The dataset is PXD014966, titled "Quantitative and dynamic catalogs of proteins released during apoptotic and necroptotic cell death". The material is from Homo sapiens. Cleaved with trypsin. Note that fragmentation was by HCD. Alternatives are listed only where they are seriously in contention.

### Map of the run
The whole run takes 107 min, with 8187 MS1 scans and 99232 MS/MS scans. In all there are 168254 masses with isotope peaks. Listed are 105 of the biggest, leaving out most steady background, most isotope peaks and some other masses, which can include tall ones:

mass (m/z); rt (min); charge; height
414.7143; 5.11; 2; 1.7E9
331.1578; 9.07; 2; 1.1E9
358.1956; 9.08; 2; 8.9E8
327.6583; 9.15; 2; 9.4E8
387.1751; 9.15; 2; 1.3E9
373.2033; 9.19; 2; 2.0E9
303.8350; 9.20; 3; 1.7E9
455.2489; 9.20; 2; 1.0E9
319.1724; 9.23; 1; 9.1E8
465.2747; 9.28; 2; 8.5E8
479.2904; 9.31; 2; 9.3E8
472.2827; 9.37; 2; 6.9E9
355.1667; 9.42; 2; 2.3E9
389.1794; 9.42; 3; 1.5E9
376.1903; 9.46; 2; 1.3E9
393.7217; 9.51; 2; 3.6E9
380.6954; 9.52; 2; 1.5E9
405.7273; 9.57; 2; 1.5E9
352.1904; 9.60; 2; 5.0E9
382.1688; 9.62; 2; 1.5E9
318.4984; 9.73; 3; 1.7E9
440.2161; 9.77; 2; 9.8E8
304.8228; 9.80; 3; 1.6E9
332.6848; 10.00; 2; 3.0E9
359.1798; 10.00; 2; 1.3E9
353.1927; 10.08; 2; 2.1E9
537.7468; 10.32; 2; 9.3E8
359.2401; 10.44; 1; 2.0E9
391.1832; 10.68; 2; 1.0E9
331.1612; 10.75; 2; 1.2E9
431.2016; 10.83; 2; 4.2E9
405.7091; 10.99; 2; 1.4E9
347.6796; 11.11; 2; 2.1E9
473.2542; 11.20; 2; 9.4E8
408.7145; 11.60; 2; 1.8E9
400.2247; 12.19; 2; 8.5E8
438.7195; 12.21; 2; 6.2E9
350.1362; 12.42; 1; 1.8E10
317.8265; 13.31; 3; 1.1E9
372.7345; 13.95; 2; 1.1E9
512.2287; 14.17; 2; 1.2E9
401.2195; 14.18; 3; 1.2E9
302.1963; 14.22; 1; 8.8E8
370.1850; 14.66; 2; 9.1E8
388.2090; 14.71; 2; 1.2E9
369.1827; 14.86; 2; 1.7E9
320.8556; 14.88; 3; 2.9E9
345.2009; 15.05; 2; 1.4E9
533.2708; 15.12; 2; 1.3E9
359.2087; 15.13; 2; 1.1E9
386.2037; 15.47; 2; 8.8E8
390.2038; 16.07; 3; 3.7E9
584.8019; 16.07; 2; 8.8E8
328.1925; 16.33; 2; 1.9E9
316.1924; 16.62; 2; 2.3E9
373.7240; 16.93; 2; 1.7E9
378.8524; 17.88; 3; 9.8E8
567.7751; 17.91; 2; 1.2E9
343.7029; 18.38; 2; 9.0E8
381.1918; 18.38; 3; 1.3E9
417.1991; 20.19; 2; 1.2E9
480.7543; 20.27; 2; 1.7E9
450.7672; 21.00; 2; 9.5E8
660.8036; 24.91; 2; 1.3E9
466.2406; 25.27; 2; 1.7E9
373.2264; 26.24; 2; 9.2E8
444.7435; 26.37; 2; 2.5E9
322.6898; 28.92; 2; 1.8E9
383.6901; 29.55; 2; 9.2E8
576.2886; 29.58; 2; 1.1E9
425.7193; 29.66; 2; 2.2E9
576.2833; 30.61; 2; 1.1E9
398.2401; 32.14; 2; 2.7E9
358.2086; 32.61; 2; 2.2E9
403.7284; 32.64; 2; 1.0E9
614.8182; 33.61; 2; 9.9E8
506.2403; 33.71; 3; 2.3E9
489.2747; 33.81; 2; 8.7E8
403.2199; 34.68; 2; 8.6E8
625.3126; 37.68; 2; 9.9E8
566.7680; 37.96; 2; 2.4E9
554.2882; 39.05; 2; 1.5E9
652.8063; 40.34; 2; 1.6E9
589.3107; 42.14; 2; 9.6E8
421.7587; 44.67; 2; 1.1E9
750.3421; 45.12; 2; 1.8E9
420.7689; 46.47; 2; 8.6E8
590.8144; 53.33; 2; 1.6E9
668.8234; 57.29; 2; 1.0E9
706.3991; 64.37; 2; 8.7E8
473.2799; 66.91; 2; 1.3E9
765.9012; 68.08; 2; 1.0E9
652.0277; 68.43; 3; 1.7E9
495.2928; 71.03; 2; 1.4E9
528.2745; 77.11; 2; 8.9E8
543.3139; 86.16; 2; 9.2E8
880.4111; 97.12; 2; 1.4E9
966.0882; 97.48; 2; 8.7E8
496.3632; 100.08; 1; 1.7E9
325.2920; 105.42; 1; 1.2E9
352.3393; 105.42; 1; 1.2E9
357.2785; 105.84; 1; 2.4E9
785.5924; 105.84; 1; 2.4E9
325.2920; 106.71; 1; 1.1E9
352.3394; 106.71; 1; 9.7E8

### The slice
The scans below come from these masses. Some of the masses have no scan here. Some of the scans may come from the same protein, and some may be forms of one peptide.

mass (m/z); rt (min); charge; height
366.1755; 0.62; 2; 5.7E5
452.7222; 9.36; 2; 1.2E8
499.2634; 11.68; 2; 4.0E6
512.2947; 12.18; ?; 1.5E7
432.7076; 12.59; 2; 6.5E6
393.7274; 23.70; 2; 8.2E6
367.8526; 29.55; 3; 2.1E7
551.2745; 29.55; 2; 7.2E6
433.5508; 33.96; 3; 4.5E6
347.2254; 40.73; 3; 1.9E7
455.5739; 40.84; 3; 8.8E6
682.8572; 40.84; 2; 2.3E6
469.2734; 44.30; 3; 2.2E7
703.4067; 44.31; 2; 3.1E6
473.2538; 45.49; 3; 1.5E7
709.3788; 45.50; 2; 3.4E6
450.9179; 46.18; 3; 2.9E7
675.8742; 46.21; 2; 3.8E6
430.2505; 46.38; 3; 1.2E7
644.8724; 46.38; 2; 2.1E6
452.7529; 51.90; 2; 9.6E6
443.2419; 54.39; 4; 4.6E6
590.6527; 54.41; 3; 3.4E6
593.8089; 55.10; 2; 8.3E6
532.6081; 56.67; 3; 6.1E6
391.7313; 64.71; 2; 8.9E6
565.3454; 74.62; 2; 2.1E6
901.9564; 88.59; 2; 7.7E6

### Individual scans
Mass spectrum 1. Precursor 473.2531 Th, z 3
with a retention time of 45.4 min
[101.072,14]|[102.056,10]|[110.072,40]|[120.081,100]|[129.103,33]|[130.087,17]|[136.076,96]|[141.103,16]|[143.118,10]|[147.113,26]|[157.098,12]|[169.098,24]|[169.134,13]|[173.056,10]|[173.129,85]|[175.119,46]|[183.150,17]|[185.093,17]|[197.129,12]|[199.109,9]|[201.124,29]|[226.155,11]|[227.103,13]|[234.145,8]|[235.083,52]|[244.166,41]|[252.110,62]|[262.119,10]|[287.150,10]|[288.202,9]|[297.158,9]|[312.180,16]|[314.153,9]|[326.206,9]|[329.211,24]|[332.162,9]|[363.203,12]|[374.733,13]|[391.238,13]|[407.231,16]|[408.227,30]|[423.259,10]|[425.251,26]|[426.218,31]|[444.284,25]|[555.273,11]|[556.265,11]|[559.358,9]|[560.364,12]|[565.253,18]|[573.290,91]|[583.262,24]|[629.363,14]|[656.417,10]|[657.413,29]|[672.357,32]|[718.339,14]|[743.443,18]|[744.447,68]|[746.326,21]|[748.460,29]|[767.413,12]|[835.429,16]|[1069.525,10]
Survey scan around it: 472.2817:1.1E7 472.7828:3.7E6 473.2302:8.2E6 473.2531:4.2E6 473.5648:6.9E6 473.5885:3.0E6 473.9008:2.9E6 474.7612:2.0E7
Proposed peptides:
  KPAQPEFNVYPK, secure
Protein: PML-RARA-regulated adapter molecule 1 (PRAM1, Q96QH2)
Assignments: [(147.113, "y1"), (244.166, "y2"), (407.231, "y3"), (767.413, "y6"), (226.155, "b2"), (425.251, "b4"), (129.103, "y1-H2O"), (130.087, "y1-NH3"), (408.227, "b4-NH3"), (297.158, "internal PAQ"), (101.072, "Q immonium"), (102.056, "E immonium"), (120.081, "F immonium"), (136.076, "Y immonium")]
Probably mixed in: NHPSFYVFNHR (3+), giving y1 175.119, b2 252.110, y2 312.180, y4 573.290, b5 583.262, y5 672.357, b6 746.326, y8 1069.525

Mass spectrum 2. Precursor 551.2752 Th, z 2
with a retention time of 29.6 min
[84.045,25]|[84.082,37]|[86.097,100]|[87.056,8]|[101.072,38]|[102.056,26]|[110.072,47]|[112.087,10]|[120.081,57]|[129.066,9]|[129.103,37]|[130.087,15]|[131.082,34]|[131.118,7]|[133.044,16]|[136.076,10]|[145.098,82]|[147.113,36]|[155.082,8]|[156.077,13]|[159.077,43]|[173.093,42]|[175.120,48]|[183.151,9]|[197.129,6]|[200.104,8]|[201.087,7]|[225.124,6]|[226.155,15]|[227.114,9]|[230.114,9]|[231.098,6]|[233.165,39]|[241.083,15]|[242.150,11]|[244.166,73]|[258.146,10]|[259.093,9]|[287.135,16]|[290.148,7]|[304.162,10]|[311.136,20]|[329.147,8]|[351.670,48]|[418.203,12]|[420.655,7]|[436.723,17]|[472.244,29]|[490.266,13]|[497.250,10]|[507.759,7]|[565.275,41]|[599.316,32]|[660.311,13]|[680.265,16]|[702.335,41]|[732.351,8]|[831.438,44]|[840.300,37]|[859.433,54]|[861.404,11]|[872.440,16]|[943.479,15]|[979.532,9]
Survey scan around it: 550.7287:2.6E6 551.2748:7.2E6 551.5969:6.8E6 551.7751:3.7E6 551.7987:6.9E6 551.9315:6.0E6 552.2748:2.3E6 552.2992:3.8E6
Proposed peptides:
  SAAGLHFQDR, secure
Protein: PML-RARA-regulated adapter molecule 1 (PRAM1, Q96QH2)
Assignments: [(175.120, "y1"), (290.148, "y2"), (418.203, "y3"), (565.275, "y4"), (702.335, "y5"), (351.670, "y5^2+"), (872.440, "y7"), (436.723, "y7^2+"), (943.479, "y8"), (472.244, "y8^2+"), (507.759, "y9^2+"), (159.077, "b2"), (230.114, "b3"), (287.135, "b4"), (131.082, "a2"), (200.104, "internal AAG"), (242.150, "internal AGL"), (84.045, "Q-NH3 immonium"), (86.097, "L/I immonium"), (101.072, "Q immonium"), (110.072, "H immonium"), (112.087, "R-NH3 immonium"), (120.081, "F immonium")]

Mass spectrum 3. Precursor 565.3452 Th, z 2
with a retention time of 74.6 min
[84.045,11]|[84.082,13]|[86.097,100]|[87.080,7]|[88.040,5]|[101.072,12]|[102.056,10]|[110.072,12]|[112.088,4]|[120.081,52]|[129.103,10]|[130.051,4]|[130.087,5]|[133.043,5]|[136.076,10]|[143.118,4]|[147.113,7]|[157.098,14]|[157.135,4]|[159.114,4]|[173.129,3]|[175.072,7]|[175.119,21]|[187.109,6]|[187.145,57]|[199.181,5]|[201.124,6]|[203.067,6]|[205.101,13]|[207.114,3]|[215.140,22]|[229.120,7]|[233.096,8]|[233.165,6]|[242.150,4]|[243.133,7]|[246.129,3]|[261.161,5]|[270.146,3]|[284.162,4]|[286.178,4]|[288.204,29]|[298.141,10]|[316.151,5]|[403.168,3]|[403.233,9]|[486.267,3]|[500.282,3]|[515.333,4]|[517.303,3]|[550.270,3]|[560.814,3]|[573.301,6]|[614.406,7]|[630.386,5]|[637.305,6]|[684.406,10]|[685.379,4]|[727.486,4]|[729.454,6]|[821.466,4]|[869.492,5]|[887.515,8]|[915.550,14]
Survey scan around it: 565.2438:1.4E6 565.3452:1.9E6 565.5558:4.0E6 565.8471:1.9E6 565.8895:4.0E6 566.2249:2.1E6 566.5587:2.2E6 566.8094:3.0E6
Proposed peptides:
  TISVVLQLEK, secure
Protein: DNA repair protein XRCC1 (XRCC1, P18887)
Assignments: [(147.113, "y1"), (517.303, "y4"), (630.386, "y5"), (729.454, "y6"), (915.550, "y8"), (215.140, "b2"), (129.103, "y1-H2O"), (130.087, "y1-NH3"), (284.162, "b3-H2O"), (187.145, "a2"), (286.178, "internal SVV"), (84.045, "E-H2O immonium"), (84.082, "K-NH3 immonium"), (86.097, "L/I immonium"), (101.072, "Q immonium"), (102.056, "E immonium")]

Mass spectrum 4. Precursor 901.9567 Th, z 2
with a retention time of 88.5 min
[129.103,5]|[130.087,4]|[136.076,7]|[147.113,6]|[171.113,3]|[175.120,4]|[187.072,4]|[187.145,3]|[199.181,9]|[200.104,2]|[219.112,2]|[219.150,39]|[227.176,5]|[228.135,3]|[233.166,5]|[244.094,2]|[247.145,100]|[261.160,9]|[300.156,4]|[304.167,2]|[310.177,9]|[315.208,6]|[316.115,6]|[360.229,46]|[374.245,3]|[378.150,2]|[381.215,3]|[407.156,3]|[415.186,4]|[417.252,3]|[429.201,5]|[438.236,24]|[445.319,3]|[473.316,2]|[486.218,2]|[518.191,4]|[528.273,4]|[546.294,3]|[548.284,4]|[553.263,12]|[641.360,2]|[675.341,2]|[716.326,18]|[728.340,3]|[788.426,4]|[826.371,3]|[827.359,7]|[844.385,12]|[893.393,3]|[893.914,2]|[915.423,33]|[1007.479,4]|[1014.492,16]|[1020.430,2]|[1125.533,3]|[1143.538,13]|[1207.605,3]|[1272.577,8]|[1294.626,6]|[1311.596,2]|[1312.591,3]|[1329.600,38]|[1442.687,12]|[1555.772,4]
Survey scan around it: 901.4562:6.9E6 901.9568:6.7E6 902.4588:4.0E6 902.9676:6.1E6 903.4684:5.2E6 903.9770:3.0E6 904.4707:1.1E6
Proposed peptides: no confident match

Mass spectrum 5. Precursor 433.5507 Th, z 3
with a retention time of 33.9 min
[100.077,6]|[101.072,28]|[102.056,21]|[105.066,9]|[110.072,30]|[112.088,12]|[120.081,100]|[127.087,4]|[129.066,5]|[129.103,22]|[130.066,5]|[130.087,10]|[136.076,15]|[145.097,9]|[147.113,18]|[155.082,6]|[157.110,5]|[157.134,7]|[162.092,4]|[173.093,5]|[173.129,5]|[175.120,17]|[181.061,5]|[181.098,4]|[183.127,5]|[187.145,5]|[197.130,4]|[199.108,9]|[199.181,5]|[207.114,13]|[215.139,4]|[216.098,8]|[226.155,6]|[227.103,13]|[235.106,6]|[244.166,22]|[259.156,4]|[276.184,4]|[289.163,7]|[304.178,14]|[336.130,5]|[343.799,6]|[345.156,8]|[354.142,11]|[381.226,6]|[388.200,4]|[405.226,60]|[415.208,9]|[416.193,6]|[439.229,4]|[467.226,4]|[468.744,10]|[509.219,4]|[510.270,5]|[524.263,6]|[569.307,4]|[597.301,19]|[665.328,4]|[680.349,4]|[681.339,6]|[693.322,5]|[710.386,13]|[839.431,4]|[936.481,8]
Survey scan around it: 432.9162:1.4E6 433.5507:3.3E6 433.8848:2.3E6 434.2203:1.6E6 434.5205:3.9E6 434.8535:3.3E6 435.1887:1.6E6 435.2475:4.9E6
Proposed peptides:
  FSQPELSEHPK, secure
Protein: PML-RARA-regulated adapter molecule 1 (PRAM1, Q96QH2)
Assignments: [(147.113, "y1"), (244.166, "y2"), (381.226, "y3"), (510.270, "y4"), (597.301, "y5"), (710.386, "y6"), (839.431, "y7"), (936.481, "y8"), (468.744, "y8^2+"), (235.106, "b2"), (129.103, "y1-H2O"), (130.087, "y1-NH3"), (226.155, "y2-H2O"), (524.263, "y9-NH3^2+"), (345.156, "b3-H2O"), (207.114, "a2"), (199.108, "internal PE-CO"), (216.098, "internal SQ"), (227.103, "internal PE"), (336.130, "internal SEH-H2O"), (354.142, "internal SEH"), (467.226, "internal LSEH"), (693.322, "internal PELSEH"), (101.072, "Q immonium"), (102.056, "E immonium"), (110.072, "H immonium"), (120.081, "F immonium")]

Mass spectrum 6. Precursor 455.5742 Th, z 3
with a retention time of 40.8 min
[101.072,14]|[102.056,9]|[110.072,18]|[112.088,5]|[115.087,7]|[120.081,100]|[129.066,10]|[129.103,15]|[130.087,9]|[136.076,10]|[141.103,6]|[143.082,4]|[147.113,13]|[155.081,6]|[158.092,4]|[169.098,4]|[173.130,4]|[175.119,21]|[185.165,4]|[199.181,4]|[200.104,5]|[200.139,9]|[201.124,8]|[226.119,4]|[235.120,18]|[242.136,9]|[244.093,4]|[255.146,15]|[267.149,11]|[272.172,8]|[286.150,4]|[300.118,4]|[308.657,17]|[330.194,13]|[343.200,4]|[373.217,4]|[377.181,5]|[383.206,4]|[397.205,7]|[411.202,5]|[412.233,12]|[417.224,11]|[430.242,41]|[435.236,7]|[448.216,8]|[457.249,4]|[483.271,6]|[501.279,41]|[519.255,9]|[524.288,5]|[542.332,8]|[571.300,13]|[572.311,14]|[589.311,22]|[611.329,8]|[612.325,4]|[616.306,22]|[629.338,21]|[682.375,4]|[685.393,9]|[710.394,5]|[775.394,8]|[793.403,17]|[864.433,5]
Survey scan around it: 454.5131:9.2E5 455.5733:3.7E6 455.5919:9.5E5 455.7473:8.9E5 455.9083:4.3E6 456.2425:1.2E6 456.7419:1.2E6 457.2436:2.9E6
Proposed peptides:
  HPLSPGFGAAGTPR, secure
Protein: PML-RARA-regulated adapter molecule 1 (PRAM1, Q96QH2)
Assignments: [(175.119, "y1"), (272.172, "y2"), (373.217, "y3"), (430.242, "y4"), (501.279, "y5"), (572.311, "y6"), (629.338, "y7"), (417.224, "y9^2+"), (235.120, "b2"), (435.236, "b4"), (589.311, "b6"), (793.403, "b8"), (397.205, "b8^2+"), (864.433, "b9"), (158.092, "y1-NH3"), (255.146, "y2-NH3"), (412.233, "y4-H2O"), (483.271, "y5-H2O"), (242.136, "y5-H2O^2+"), (611.329, "y7-H2O"), (330.194, "b3-H2O"), (571.300, "b6-H2O"), (286.150, "b6-H2O^2+"), (775.394, "b8-H2O"), (101.072, "internal GA-CO"), (115.087, "internal AA-CO"), (129.066, "internal GA"), (143.082, "internal AA"), (155.081, "internal PG"), (173.130, "internal LS-CO"), (200.104, "internal GAA"), (201.124, "internal LS"), (110.072, "H immonium"), (112.088, "R-NH3 immonium"), (120.081, "F immonium")]

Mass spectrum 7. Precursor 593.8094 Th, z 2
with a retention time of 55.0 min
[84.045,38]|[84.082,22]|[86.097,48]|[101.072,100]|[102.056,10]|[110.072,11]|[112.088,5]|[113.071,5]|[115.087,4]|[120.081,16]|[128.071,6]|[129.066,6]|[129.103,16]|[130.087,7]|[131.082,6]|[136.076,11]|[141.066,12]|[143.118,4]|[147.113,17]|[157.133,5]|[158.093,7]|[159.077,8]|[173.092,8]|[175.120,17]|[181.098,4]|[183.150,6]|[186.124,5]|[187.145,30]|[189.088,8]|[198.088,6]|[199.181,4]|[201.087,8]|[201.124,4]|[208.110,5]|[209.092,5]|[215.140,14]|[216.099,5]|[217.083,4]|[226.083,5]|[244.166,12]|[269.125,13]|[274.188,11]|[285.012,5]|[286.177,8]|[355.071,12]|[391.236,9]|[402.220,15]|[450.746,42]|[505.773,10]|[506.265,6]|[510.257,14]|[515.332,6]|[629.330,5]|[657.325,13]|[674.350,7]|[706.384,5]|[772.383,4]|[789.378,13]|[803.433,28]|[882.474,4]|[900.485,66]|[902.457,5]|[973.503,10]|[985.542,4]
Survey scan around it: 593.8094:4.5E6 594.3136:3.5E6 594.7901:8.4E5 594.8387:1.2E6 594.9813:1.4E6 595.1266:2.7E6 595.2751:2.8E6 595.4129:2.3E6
Proposed peptides:
  ASQPPLSDFPK, secure
Protein: PML-RARA-regulated adapter molecule 1 (PRAM1, Q96QH2)
Assignments: [(147.113, "y1"), (244.166, "y2"), (391.236, "y3"), (506.265, "y4"), (706.384, "y6"), (803.433, "y7"), (402.220, "y7^2+"), (900.485, "y8"), (450.746, "y8^2+"), (159.077, "b2"), (129.103, "y1-H2O"), (130.087, "y1-NH3"), (882.474, "y8-H2O"), (505.773, "y9-H2O^2+"), (141.066, "b2-H2O"), (269.125, "b3-H2O"), (131.082, "a2"), (510.257, "internal PPLSD"), (657.325, "internal PPLSDF"), (84.045, "Q-NH3 immonium"), (84.082, "K-NH3 immonium"), (86.097, "L/I immonium"), (101.072, "Q immonium"), (120.081, "F immonium")]

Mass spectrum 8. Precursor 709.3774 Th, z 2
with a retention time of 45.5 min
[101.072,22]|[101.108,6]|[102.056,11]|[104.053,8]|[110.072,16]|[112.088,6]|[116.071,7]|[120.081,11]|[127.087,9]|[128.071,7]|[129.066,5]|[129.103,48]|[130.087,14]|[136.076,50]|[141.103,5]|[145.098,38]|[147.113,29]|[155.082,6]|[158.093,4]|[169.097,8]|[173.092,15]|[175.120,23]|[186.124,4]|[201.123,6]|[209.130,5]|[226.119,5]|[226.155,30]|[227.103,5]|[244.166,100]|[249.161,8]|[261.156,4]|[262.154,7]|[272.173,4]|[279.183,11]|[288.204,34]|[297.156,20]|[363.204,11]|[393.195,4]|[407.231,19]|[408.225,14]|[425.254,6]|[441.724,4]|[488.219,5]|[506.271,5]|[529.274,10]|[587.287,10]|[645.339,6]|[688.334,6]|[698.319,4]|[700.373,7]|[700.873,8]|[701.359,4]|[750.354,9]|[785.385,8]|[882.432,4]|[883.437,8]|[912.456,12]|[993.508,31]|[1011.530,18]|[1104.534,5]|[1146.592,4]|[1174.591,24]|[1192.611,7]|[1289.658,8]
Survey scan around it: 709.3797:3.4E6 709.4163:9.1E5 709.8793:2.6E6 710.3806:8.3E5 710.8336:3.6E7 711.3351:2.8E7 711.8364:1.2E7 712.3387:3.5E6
The same neutral mass as scan 1, at another charge and at about the same time. The peaks in common include that scan's b2, b4, y1, y2 and y3.
Proposed peptides:
  KPAQPEFNVYPK, secure
Protein: PML-RARA-regulated adapter molecule 1 (PRAM1, Q96QH2)
Assignments: [(147.113, "y1"), (244.166, "y2"), (407.231, "y3"), (993.508, "y8"), (1192.611, "y10"), (1289.658, "y11"), (645.339, "y11^2+"), (226.155, "b2"), (425.254, "b4"), (912.456, "b8"), (1011.530, "b9"), (506.271, "b9^2+"), (1174.591, "b10"), (129.103, "y1-H2O"), (130.087, "y1-NH3"), (1104.534, "y9-NH3"), (209.130, "b2-NH3"), (279.183, "b3-H2O"), (408.225, "b4-NH3"), (101.108, "a1"), (1146.592, "a10"), (700.373, "precursor-H2O^2+"), (700.873, "precursor-NH3^2+"), (141.103, "internal PA-CO"), (169.097, "internal PA"), (226.119, "internal QP"), (227.103, "internal PE"), (297.156, "internal PAQ"), (488.219, "internal PEFN"), (587.287, "internal PEFNV"), (750.354, "internal PEFNVY"), (101.072, "Q immonium"), (102.056, "E immonium"), (120.081, "F immonium"), (136.076, "Y immonium")]

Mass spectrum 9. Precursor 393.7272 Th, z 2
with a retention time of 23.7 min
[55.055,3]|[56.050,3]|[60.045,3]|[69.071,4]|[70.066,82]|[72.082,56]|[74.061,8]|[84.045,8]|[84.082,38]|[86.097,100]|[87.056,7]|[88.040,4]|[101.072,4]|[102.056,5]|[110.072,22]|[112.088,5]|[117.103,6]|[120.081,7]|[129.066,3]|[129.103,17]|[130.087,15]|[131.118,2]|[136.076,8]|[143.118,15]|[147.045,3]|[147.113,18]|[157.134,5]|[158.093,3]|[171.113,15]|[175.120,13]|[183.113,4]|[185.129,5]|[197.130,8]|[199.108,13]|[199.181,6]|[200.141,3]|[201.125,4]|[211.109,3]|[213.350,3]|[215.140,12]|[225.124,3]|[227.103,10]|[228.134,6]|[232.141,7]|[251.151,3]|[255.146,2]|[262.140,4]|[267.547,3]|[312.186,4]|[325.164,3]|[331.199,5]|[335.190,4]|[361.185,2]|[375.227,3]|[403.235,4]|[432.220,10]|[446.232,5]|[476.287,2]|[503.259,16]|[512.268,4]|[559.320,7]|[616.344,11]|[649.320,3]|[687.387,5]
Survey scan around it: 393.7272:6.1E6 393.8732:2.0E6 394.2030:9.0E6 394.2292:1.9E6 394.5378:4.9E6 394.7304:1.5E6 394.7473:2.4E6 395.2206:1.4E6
Proposed peptides:
  VALAAEGR, secure
Protein: Protein KTI12 homolog (KTI12, Q96EK9)
Assignments: [(175.120, "y1"), (232.141, "y2"), (361.185, "y3"), (432.220, "y4"), (503.259, "y5"), (616.344, "y6"), (687.387, "y7"), (171.113, "b2"), (158.093, "y1-NH3"), (335.190, "y7-H2O^2+"), (143.118, "a2"), (72.082, "V immonium"), (84.045, "E-H2O immonium"), (86.097, "L/I immonium"), (102.056, "E immonium"), (112.088, "R-NH3 immonium")]

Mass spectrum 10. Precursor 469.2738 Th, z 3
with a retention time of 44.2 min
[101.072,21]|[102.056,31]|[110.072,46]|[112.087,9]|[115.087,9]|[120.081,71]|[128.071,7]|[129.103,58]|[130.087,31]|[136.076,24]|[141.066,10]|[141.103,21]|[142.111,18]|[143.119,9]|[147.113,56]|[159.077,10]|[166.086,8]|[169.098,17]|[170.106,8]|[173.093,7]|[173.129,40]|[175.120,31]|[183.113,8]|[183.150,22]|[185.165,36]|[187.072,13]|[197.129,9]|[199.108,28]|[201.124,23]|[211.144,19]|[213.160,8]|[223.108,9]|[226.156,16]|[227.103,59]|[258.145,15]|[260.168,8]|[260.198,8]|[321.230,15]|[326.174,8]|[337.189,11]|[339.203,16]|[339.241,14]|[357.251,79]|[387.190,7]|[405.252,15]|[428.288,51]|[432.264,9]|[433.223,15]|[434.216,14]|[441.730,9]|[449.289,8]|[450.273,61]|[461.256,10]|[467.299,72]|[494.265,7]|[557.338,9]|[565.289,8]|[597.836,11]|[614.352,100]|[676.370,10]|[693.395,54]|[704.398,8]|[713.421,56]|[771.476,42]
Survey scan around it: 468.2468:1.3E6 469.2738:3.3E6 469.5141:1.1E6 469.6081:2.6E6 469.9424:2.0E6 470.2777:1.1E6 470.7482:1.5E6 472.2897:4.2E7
Proposed peptides:
  KPLQPEVGEAPLK, secure
Protein: PML-RARA-regulated adapter molecule 1 (PRAM1, Q96QH2)
Assignments: [(147.113, "y1"), (260.198, "y2"), (357.251, "y3"), (428.288, "y4"), (614.352, "y6"), (713.421, "y7"), (226.156, "b2"), (339.241, "b3"), (467.299, "b4"), (693.395, "b6"), (129.103, "y1-H2O"), (130.087, "y1-NH3"), (461.256, "y9-H2O^2+"), (321.230, "b3-H2O"), (449.289, "b4-H2O"), (450.273, "b4-NH3"), (676.370, "b6-NH3"), (141.103, "internal AP-CO"), (159.077, "internal GE-CO"), (169.098, "internal AP"), (183.150, "internal PL-CO"), (187.072, "internal GE"), (199.108, "internal PE-CO"), (211.144, "internal PL"), (227.103, "internal PE"), (326.174, "internal PEV"), (339.203, "internal PLQ"), (101.072, "Q immonium"), (102.056, "E immonium")]

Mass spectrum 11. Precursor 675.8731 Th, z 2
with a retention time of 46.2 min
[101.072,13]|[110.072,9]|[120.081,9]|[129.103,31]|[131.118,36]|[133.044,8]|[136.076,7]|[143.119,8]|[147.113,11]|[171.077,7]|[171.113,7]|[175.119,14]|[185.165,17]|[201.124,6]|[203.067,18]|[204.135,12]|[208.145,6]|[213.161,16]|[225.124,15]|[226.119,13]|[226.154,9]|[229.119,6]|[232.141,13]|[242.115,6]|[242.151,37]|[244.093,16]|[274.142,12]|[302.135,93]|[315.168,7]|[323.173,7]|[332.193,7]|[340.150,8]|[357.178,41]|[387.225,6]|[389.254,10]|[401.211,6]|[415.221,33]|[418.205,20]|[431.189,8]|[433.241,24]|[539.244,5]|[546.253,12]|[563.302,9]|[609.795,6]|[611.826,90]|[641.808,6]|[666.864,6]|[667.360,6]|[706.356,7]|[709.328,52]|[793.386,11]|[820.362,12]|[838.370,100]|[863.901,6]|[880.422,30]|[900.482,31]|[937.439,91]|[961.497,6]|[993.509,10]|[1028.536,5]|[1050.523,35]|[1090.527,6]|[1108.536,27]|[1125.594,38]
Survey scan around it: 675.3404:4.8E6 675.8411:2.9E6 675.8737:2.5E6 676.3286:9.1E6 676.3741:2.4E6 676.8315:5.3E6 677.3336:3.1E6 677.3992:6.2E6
Proposed peptides:
  KPPQPELGDLTR, secure
Protein: PML-RARA-regulated adapter molecule 1 (PRAM1, Q96QH2)
Assignments: [(175.119, "y1"), (389.254, "y3"), (900.482, "y8"), (1028.536, "y9"), (1125.594, "y10"), (563.302, "y10^2+"), (611.826, "y11^2+"), (226.154, "b2"), (208.145, "b2-H2O"), (666.864, "precursor-H2O^2+"), (667.360, "precursor-NH3^2+"), (101.072, "Q immonium")]
Probably mixed in: SDVLVEYQGEGR (2+), giving b2 203.067, y2 232.141, b3 302.135, b4 415.221, y4 418.205, y6 709.328, y7 838.370, y8 937.439, y9 1050.523

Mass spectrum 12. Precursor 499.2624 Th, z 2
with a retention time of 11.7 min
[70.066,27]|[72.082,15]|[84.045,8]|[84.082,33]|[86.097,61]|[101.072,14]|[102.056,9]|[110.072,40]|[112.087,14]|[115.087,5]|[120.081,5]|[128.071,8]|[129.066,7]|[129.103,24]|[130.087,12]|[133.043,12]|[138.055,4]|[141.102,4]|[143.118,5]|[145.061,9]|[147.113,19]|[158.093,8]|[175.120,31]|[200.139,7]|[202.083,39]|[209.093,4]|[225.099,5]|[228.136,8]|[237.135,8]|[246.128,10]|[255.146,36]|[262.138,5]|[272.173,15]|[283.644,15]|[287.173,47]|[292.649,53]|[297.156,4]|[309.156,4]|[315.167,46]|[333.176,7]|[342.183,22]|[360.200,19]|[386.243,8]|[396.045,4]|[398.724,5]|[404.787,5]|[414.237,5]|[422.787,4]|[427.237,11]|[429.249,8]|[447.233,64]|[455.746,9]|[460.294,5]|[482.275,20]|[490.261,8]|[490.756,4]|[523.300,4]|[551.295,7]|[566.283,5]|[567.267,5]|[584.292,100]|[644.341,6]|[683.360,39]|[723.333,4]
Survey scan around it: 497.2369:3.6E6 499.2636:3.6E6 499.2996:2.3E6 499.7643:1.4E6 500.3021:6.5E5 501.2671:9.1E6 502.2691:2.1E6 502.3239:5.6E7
Proposed peptides:
  SGGLVHSGGAR, secure
Protein: PML-RARA-regulated adapter molecule 1 (PRAM1, Q96QH2)
Assignments: [(175.120, "y1"), (360.200, "y4"), (447.233, "y5"), (584.292, "y6"), (292.649, "y6^2+"), (683.360, "y7"), (342.183, "y7^2+"), (398.724, "y8^2+"), (427.237, "y9^2+"), (455.746, "y10^2+"), (145.061, "b2"), (202.083, "b3"), (315.167, "b4"), (414.237, "b5"), (551.295, "b6"), (158.093, "y1-NH3"), (566.283, "y6-H2O"), (567.267, "y6-NH3"), (283.644, "y6-H2O^2+"), (333.176, "y7-H2O^2+"), (297.156, "b4-H2O"), (287.173, "a4"), (386.243, "a5"), (523.300, "a6"), (490.261, "precursor-H2O^2+"), (101.072, "internal GA-CO"), (129.066, "internal GA"), (225.099, "internal HS"), (228.136, "internal GGL"), (237.135, "internal VH"), (72.082, "V immonium"), (86.097, "L/I immonium"), (110.072, "H immonium"), (112.087, "R-NH3 immonium")]

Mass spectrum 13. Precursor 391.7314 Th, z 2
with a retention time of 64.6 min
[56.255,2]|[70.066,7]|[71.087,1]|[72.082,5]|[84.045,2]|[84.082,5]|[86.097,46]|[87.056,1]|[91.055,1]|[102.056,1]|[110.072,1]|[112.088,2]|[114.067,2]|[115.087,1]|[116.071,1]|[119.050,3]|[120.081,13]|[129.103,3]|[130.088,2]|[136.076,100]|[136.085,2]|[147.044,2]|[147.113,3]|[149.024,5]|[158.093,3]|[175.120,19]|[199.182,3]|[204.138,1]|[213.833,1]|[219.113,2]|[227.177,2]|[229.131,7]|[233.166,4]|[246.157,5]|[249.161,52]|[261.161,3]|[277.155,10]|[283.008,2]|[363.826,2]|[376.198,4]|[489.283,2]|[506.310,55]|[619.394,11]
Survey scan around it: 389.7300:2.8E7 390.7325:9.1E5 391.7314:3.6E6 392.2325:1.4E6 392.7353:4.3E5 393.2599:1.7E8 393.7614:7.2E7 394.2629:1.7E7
Proposed peptides: no confident match

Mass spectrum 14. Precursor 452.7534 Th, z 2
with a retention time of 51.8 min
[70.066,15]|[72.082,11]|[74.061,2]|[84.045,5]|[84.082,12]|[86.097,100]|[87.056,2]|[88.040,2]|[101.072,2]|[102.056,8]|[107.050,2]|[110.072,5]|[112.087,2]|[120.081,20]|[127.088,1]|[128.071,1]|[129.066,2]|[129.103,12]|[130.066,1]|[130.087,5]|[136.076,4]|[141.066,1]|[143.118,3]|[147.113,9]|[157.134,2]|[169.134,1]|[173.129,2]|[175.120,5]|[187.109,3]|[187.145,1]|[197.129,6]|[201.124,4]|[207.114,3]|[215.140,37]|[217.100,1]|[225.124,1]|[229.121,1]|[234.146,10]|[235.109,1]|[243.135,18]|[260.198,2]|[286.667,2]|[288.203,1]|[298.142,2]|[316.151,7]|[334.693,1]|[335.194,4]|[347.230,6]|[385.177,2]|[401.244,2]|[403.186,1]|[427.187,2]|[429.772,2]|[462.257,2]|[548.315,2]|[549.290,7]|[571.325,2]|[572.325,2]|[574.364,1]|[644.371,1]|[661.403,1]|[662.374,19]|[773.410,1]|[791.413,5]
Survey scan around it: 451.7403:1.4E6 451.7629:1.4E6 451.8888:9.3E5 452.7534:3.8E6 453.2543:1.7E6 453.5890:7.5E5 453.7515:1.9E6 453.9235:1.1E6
Proposed peptides:
  LELSDLSK, secure
Protein: PML-RARA-regulated adapter molecule 1 (PRAM1, Q96QH2)
Assignments: [(147.113, "y1"), (234.146, "y2"), (347.230, "y3"), (462.257, "y4"), (549.290, "y5"), (662.374, "y6"), (791.413, "y7"), (243.135, "b2"), (129.103, "y1-H2O"), (130.087, "y1-NH3"), (773.410, "y7-H2O"), (225.124, "b2-H2O"), (215.140, "a2"), (173.129, "internal LS-CO"), (201.124, "internal LS"), (229.121, "internal DL"), (298.142, "internal LSD-H2O"), (316.151, "internal LSD"), (403.186, "internal SDLS"), (84.045, "E-H2O immonium"), (84.082, "K-NH3 immonium"), (86.097, "L/I immonium"), (88.040, "D immonium"), (102.056, "E immonium")]

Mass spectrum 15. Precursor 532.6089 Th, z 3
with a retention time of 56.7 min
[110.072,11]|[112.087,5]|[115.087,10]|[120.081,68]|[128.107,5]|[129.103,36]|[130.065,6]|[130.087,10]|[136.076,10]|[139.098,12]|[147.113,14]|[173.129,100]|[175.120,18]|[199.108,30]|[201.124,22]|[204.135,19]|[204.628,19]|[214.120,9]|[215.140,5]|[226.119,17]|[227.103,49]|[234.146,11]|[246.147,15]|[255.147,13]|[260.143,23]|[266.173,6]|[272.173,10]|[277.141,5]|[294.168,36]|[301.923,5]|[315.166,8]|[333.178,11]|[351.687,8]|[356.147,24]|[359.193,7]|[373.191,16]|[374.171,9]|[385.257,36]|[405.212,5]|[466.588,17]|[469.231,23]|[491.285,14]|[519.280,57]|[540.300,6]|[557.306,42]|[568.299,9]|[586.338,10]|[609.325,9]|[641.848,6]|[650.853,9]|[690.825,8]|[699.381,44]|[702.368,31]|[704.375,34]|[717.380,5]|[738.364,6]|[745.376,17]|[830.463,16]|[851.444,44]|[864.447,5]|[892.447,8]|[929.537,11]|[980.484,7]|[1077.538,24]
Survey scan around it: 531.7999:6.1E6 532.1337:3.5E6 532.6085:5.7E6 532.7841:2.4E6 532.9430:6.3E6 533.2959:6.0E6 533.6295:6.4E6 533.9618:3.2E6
Proposed peptides:
  RHPQPEFFGDLPR, secure
Protein: PML-RARA-regulated adapter molecule 1 (PRAM1, Q96QH2)
Assignments: [(175.120, "y1"), (272.173, "y2"), (385.257, "y3"), (557.306, "y5"), (704.375, "y6"), (851.444, "y7"), (980.484, "y8"), (1077.538, "y9"), (294.168, "b2"), (519.280, "b4"), (260.143, "b4^2+"), (745.376, "b6"), (373.191, "b6^2+"), (892.447, "b7"), (255.147, "y2-NH3"), (277.141, "b2-NH3"), (266.173, "a2"), (491.285, "a4"), (717.380, "a6"), (864.447, "a7"), (199.108, "internal PE-CO"), (226.119, "internal PQ"), (227.103, "internal PE"), (374.171, "internal PEF"), (110.072, "H immonium"), (112.087, "R-NH3 immonium"), (120.081, "F immonium")]

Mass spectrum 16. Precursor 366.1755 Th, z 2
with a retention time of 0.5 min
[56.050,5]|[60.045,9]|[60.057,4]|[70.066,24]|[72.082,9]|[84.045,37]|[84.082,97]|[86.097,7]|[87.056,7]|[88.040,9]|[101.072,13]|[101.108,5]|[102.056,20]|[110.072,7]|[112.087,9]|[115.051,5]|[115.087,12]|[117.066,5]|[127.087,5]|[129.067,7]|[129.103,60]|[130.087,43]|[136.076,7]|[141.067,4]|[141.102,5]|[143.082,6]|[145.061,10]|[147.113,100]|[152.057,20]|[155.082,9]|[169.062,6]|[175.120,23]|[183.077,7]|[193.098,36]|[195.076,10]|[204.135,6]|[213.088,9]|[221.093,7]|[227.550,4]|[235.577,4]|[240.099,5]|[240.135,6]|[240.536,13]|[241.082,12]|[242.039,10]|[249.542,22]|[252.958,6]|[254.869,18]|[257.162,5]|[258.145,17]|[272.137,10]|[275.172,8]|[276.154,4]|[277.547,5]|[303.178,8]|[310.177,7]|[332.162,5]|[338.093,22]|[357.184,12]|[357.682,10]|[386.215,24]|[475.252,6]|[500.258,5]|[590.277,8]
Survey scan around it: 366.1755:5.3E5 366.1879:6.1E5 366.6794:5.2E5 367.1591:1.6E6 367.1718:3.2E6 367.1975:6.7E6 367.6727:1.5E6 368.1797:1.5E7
Proposed peptides:
  SGSNPNR, probable
Protein: DNA repair protein XRCC1 (XRCC1, P18887)
Assignments: [(175.120, "y1"), (386.215, "y3"), (500.258, "y4"), (145.061, "b2"), (272.137, "y2-NH3"), (60.045, "a1"), (117.066, "a2"), (70.066, "P immonium"), (87.056, "N immonium"), (112.087, "R-NH3 immonium")]

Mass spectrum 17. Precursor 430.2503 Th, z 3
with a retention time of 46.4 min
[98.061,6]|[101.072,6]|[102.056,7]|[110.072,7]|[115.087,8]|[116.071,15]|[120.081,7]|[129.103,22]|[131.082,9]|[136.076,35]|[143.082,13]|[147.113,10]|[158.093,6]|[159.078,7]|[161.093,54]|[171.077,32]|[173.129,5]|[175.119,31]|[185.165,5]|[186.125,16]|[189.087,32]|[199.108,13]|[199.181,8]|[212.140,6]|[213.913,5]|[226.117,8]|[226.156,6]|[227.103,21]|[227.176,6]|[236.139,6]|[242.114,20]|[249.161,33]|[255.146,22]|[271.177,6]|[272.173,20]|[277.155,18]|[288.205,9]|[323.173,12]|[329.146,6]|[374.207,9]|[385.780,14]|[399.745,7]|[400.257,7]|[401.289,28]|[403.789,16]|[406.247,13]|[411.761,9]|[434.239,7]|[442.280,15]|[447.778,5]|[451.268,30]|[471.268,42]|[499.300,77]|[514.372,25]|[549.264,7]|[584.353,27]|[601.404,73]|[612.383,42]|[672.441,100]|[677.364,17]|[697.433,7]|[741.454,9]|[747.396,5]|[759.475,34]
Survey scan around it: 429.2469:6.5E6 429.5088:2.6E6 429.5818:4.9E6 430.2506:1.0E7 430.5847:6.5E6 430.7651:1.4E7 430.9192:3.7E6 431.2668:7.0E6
Proposed peptides:
  KPPQPELGGLPR, secure
Protein: PML-RARA-regulated adapter molecule 1 (PRAM1, Q96QH2)
Assignments: [(175.119, "y1"), (272.173, "y2"), (442.280, "y4"), (499.300, "y5"), (612.383, "y6"), (226.156, "b2"), (451.268, "b4"), (677.364, "b6"), (158.093, "y1-NH3"), (255.146, "y2-NH3"), (434.239, "b4-NH3"), (323.173, "internal PPQ"), (549.264, "internal PPQPE"), (101.072, "Q immonium"), (102.056, "E immonium")]
Probably mixed in: TSASIILR (2+), giving b2 189.087, y2 288.205, y3 401.289, y4 514.372, y5 601.404, y6 672.441, y7 759.475

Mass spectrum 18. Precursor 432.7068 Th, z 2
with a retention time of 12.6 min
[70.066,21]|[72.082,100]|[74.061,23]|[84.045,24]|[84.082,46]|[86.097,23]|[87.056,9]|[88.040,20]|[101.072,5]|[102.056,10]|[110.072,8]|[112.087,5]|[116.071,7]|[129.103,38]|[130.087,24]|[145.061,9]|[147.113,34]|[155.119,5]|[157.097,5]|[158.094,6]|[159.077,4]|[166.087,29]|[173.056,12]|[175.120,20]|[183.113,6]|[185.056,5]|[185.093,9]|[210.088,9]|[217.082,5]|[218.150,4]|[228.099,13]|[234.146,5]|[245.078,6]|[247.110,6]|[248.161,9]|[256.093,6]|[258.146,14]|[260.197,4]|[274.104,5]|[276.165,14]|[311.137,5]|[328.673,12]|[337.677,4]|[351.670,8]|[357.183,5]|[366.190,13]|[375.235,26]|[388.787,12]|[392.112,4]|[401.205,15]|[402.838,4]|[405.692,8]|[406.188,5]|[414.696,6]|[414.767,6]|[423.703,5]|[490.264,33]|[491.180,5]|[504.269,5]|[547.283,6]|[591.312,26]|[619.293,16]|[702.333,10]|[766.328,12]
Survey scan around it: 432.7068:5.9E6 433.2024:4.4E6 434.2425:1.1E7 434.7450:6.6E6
Proposed peptides:
  DGTTDVTR, secure
Protein: Xaa-Pro aminopeptidase 1 (XPNPEP1, Q9NQW7)
Assignments: [(175.120, "y1"), (276.165, "y2"), (375.235, "y3"), (490.264, "y4"), (591.312, "y5"), (173.056, "b2"), (274.104, "b3"), (158.094, "y1-NH3"), (337.677, "y6-H2O^2+"), (366.190, "y7-H2O^2+"), (256.093, "b3-H2O"), (88.040, "a1"), (145.061, "a2"), (423.703, "precursor-H2O^2+"), (72.082, "V immonium"), (74.061, "T immonium"), (112.087, "R-NH3 immonium")]
Probably mixed in: VM(ox)DEVEK (2+), giving y1 147.113, b2 247.110, b4 491.180, y4 504.269, y5 619.293, y6 766.328

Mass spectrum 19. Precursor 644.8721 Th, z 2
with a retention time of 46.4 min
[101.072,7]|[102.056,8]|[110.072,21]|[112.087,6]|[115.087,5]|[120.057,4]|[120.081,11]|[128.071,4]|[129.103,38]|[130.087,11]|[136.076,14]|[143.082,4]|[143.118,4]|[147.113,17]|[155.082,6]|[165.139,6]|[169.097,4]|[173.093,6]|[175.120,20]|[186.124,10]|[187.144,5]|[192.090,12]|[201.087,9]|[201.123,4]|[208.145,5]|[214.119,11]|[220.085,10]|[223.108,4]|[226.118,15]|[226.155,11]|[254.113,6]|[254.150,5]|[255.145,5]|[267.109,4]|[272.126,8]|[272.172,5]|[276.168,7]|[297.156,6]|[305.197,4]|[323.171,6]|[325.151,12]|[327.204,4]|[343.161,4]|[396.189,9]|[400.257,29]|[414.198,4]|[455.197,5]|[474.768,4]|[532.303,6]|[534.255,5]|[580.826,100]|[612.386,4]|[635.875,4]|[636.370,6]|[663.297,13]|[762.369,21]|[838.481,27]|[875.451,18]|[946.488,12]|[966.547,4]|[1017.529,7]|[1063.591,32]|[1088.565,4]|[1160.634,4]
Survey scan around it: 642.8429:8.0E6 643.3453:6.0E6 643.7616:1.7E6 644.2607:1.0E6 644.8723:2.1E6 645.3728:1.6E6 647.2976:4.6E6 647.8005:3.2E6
The same neutral mass as scan 17, in a different charge state and at about the same time. The peaks in common include scan 17's b2, y1, y2 and y6.
Proposed peptides:
  KPPQPELGGLPR, secure
Protein: PML-RARA-regulated adapter molecule 1 (PRAM1, Q96QH2)
Assignments: [(175.120, "y1"), (272.172, "y2"), (612.386, "y6"), (838.481, "y8"), (966.547, "y9"), (1063.591, "y10"), (532.303, "y10^2+"), (1160.634, "y11"), (580.826, "y11^2+"), (226.155, "b2"), (255.145, "y2-NH3"), (474.768, "y9-H2O^2+"), (208.145, "b2-H2O"), (305.197, "b3-H2O"), (635.875, "precursor-H2O^2+"), (323.171, "internal PPQ"), (101.072, "Q immonium"), (102.056, "E immonium"), (112.087, "R-NH3 immonium")]
Probably mixed in: EAAAALVEEETR (2+), giving b2 201.087, b3 272.126, y2 276.168, b4 343.161, b5 414.198, y4 534.255, y5 663.297, y6 762.369, y7 875.451, y8 946.488, y9 1017.529, y10 1088.565

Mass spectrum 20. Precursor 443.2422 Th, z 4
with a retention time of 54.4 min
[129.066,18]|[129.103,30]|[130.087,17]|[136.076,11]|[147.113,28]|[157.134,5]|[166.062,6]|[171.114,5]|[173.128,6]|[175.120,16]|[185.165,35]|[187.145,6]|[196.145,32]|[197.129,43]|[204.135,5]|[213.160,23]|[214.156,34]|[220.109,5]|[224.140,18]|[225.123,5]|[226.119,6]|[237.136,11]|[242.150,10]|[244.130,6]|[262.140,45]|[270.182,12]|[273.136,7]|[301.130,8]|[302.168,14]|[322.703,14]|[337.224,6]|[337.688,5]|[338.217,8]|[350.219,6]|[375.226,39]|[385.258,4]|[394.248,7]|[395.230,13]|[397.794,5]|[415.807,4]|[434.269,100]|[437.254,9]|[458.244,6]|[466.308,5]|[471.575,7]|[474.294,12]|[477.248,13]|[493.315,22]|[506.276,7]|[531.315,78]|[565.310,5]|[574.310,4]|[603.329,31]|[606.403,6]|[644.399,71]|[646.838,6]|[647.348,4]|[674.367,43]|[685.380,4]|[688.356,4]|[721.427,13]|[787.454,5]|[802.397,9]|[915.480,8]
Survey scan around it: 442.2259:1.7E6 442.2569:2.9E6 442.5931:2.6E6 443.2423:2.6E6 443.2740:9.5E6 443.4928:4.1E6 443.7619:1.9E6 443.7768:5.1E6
Proposed peptides:
  GAIVHYTILNNHVYR, secure
Protein: Protein O-glucosyltransferase 3 (POGLUT3, Q7Z4H8)
Assignments: [(175.120, "y1"), (437.254, "y3"), (574.310, "y4"), (688.356, "y5"), (802.397, "y6"), (915.480, "y7"), (458.244, "y7^2+"), (565.310, "y9^2+"), (646.838, "y10^2+"), (477.248, "y11^3+"), (129.066, "b2"), (242.150, "b3"), (506.276, "y8-NH3^2+"), (224.140, "b3-H2O"), (214.156, "a3"), (136.076, "Y immonium")]
Probably mixed in: QILGVIDK (2+), giving y1 147.113, y2 262.140, y3 375.226, y4 474.294, y5 531.315, y6 644.399

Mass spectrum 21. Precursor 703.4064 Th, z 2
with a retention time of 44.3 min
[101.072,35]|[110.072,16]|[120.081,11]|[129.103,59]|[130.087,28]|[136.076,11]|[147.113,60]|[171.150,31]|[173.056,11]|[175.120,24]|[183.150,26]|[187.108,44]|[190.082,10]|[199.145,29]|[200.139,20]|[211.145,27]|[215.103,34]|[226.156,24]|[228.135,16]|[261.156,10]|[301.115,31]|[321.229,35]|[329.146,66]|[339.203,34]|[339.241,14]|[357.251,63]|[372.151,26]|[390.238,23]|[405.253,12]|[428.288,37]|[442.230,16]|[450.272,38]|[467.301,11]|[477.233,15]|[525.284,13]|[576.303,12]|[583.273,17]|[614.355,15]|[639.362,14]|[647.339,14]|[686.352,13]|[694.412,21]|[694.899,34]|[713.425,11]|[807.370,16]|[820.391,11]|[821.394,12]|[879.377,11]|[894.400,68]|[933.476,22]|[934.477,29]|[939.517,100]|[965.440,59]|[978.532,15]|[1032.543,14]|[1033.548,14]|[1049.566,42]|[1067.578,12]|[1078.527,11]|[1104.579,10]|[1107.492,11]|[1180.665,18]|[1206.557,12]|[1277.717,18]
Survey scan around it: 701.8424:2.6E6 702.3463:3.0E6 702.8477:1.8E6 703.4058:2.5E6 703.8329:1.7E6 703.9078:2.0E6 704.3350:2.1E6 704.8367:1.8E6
Same neutral mass as scan 10, at another charge and at about the same time. Recurring here: scan 10's b2, b3, b4, y1, y3, y4, y6 and y7.
Proposed peptides:
  KPLQPEVGEAPLK, secure
Protein: PML-RARA-regulated adapter molecule 1 (PRAM1, Q96QH2)
Assignments: [(147.113, "y1"), (357.251, "y3"), (428.288, "y4"), (614.355, "y6"), (713.425, "y7"), (939.517, "y9"), (1067.578, "y10"), (1180.665, "y11"), (1277.717, "y12"), (639.362, "y12^2+"), (226.156, "b2"), (339.241, "b3"), (467.301, "b4"), (978.532, "b9"), (1049.566, "b10"), (525.284, "b10^2+"), (129.103, "y1-H2O"), (130.087, "y1-NH3"), (321.229, "b3-H2O"), (450.272, "b4-NH3"), (1032.543, "b10-NH3"), (694.412, "precursor-H2O^2+"), (694.899, "precursor-NH3^2+"), (339.203, "internal PLQ"), (583.273, "internal PEVGEA"), (101.072, "Q immonium"), (1033.548, "b10-NH3 isotope")]
Probably mixed in: DVNLASC(cam)AADGSVK (2+), giving b2 215.103, b3 329.146, y4 390.238, b4 442.230, y6 576.303, y7 647.339, y8 807.370, y9 894.400, y10 965.440, y11 1078.527

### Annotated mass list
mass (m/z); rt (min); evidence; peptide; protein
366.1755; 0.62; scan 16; SGSNPNR; XRCC1
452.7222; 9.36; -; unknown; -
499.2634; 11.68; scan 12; SGGLVHSGGAR; PRAM1
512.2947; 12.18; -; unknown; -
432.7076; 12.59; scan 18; DGTTDVTR; XPNPEP1
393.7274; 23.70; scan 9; VALAAEGR; KTI12
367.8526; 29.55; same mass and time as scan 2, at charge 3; SAAGLHFQDR; PRAM1
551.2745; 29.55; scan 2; SAAGLHFQDR; PRAM1
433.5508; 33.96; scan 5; FSQPELSEHPK; PRAM1
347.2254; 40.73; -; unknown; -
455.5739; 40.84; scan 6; HPLSPGFGAAGTPR; PRAM1
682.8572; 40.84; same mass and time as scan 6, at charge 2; HPLSPGFGAAGTPR; PRAM1
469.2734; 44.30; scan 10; KPLQPEVGEAPLK; PRAM1
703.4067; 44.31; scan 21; KPLQPEVGEAPLK; PRAM1
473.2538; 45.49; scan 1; KPAQPEFNVYPK; PRAM1
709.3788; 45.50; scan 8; KPAQPEFNVYPK; PRAM1
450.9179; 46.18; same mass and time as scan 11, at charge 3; KPPQPELGDLTR; PRAM1
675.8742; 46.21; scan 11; KPPQPELGDLTR; PRAM1
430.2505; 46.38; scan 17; KPPQPELGGLPR; PRAM1
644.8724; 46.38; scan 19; KPPQPELGGLPR; PRAM1
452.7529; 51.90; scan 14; LELSDLSK; PRAM1
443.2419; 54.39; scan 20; GAIVHYTILNNHVYR; POGLUT3
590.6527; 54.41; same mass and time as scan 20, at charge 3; GAIVHYTILNNHVYR; POGLUT3
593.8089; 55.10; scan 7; ASQPPLSDFPK; PRAM1
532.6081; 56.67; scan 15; RHPQPEFFGDLPR; PRAM1
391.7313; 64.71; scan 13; unknown; -
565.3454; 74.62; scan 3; TISVVLQLEK; XRCC1
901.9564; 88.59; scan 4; unknown; -

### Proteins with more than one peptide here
- Scans 1, 2, 5, 6, 7, 8, 10, 11, 12, 14, 15, 17, 19 and 21: 11 peptides of PML-RARA-regulated adapter molecule 1 (PRAM1, Q96QH2). These scans cover residues 47-57, 122-129, 142-154, 215-226, 273-295, 320-331, 368-380, 404-417, 420-430 and 484-493 of its 670 residues.
- Scans 3 and 16: 2 peptides of DNA repair protein XRCC1 (XRCC1, P18887). These scans cover residues 42-51 and 101-107 of its 633 residues.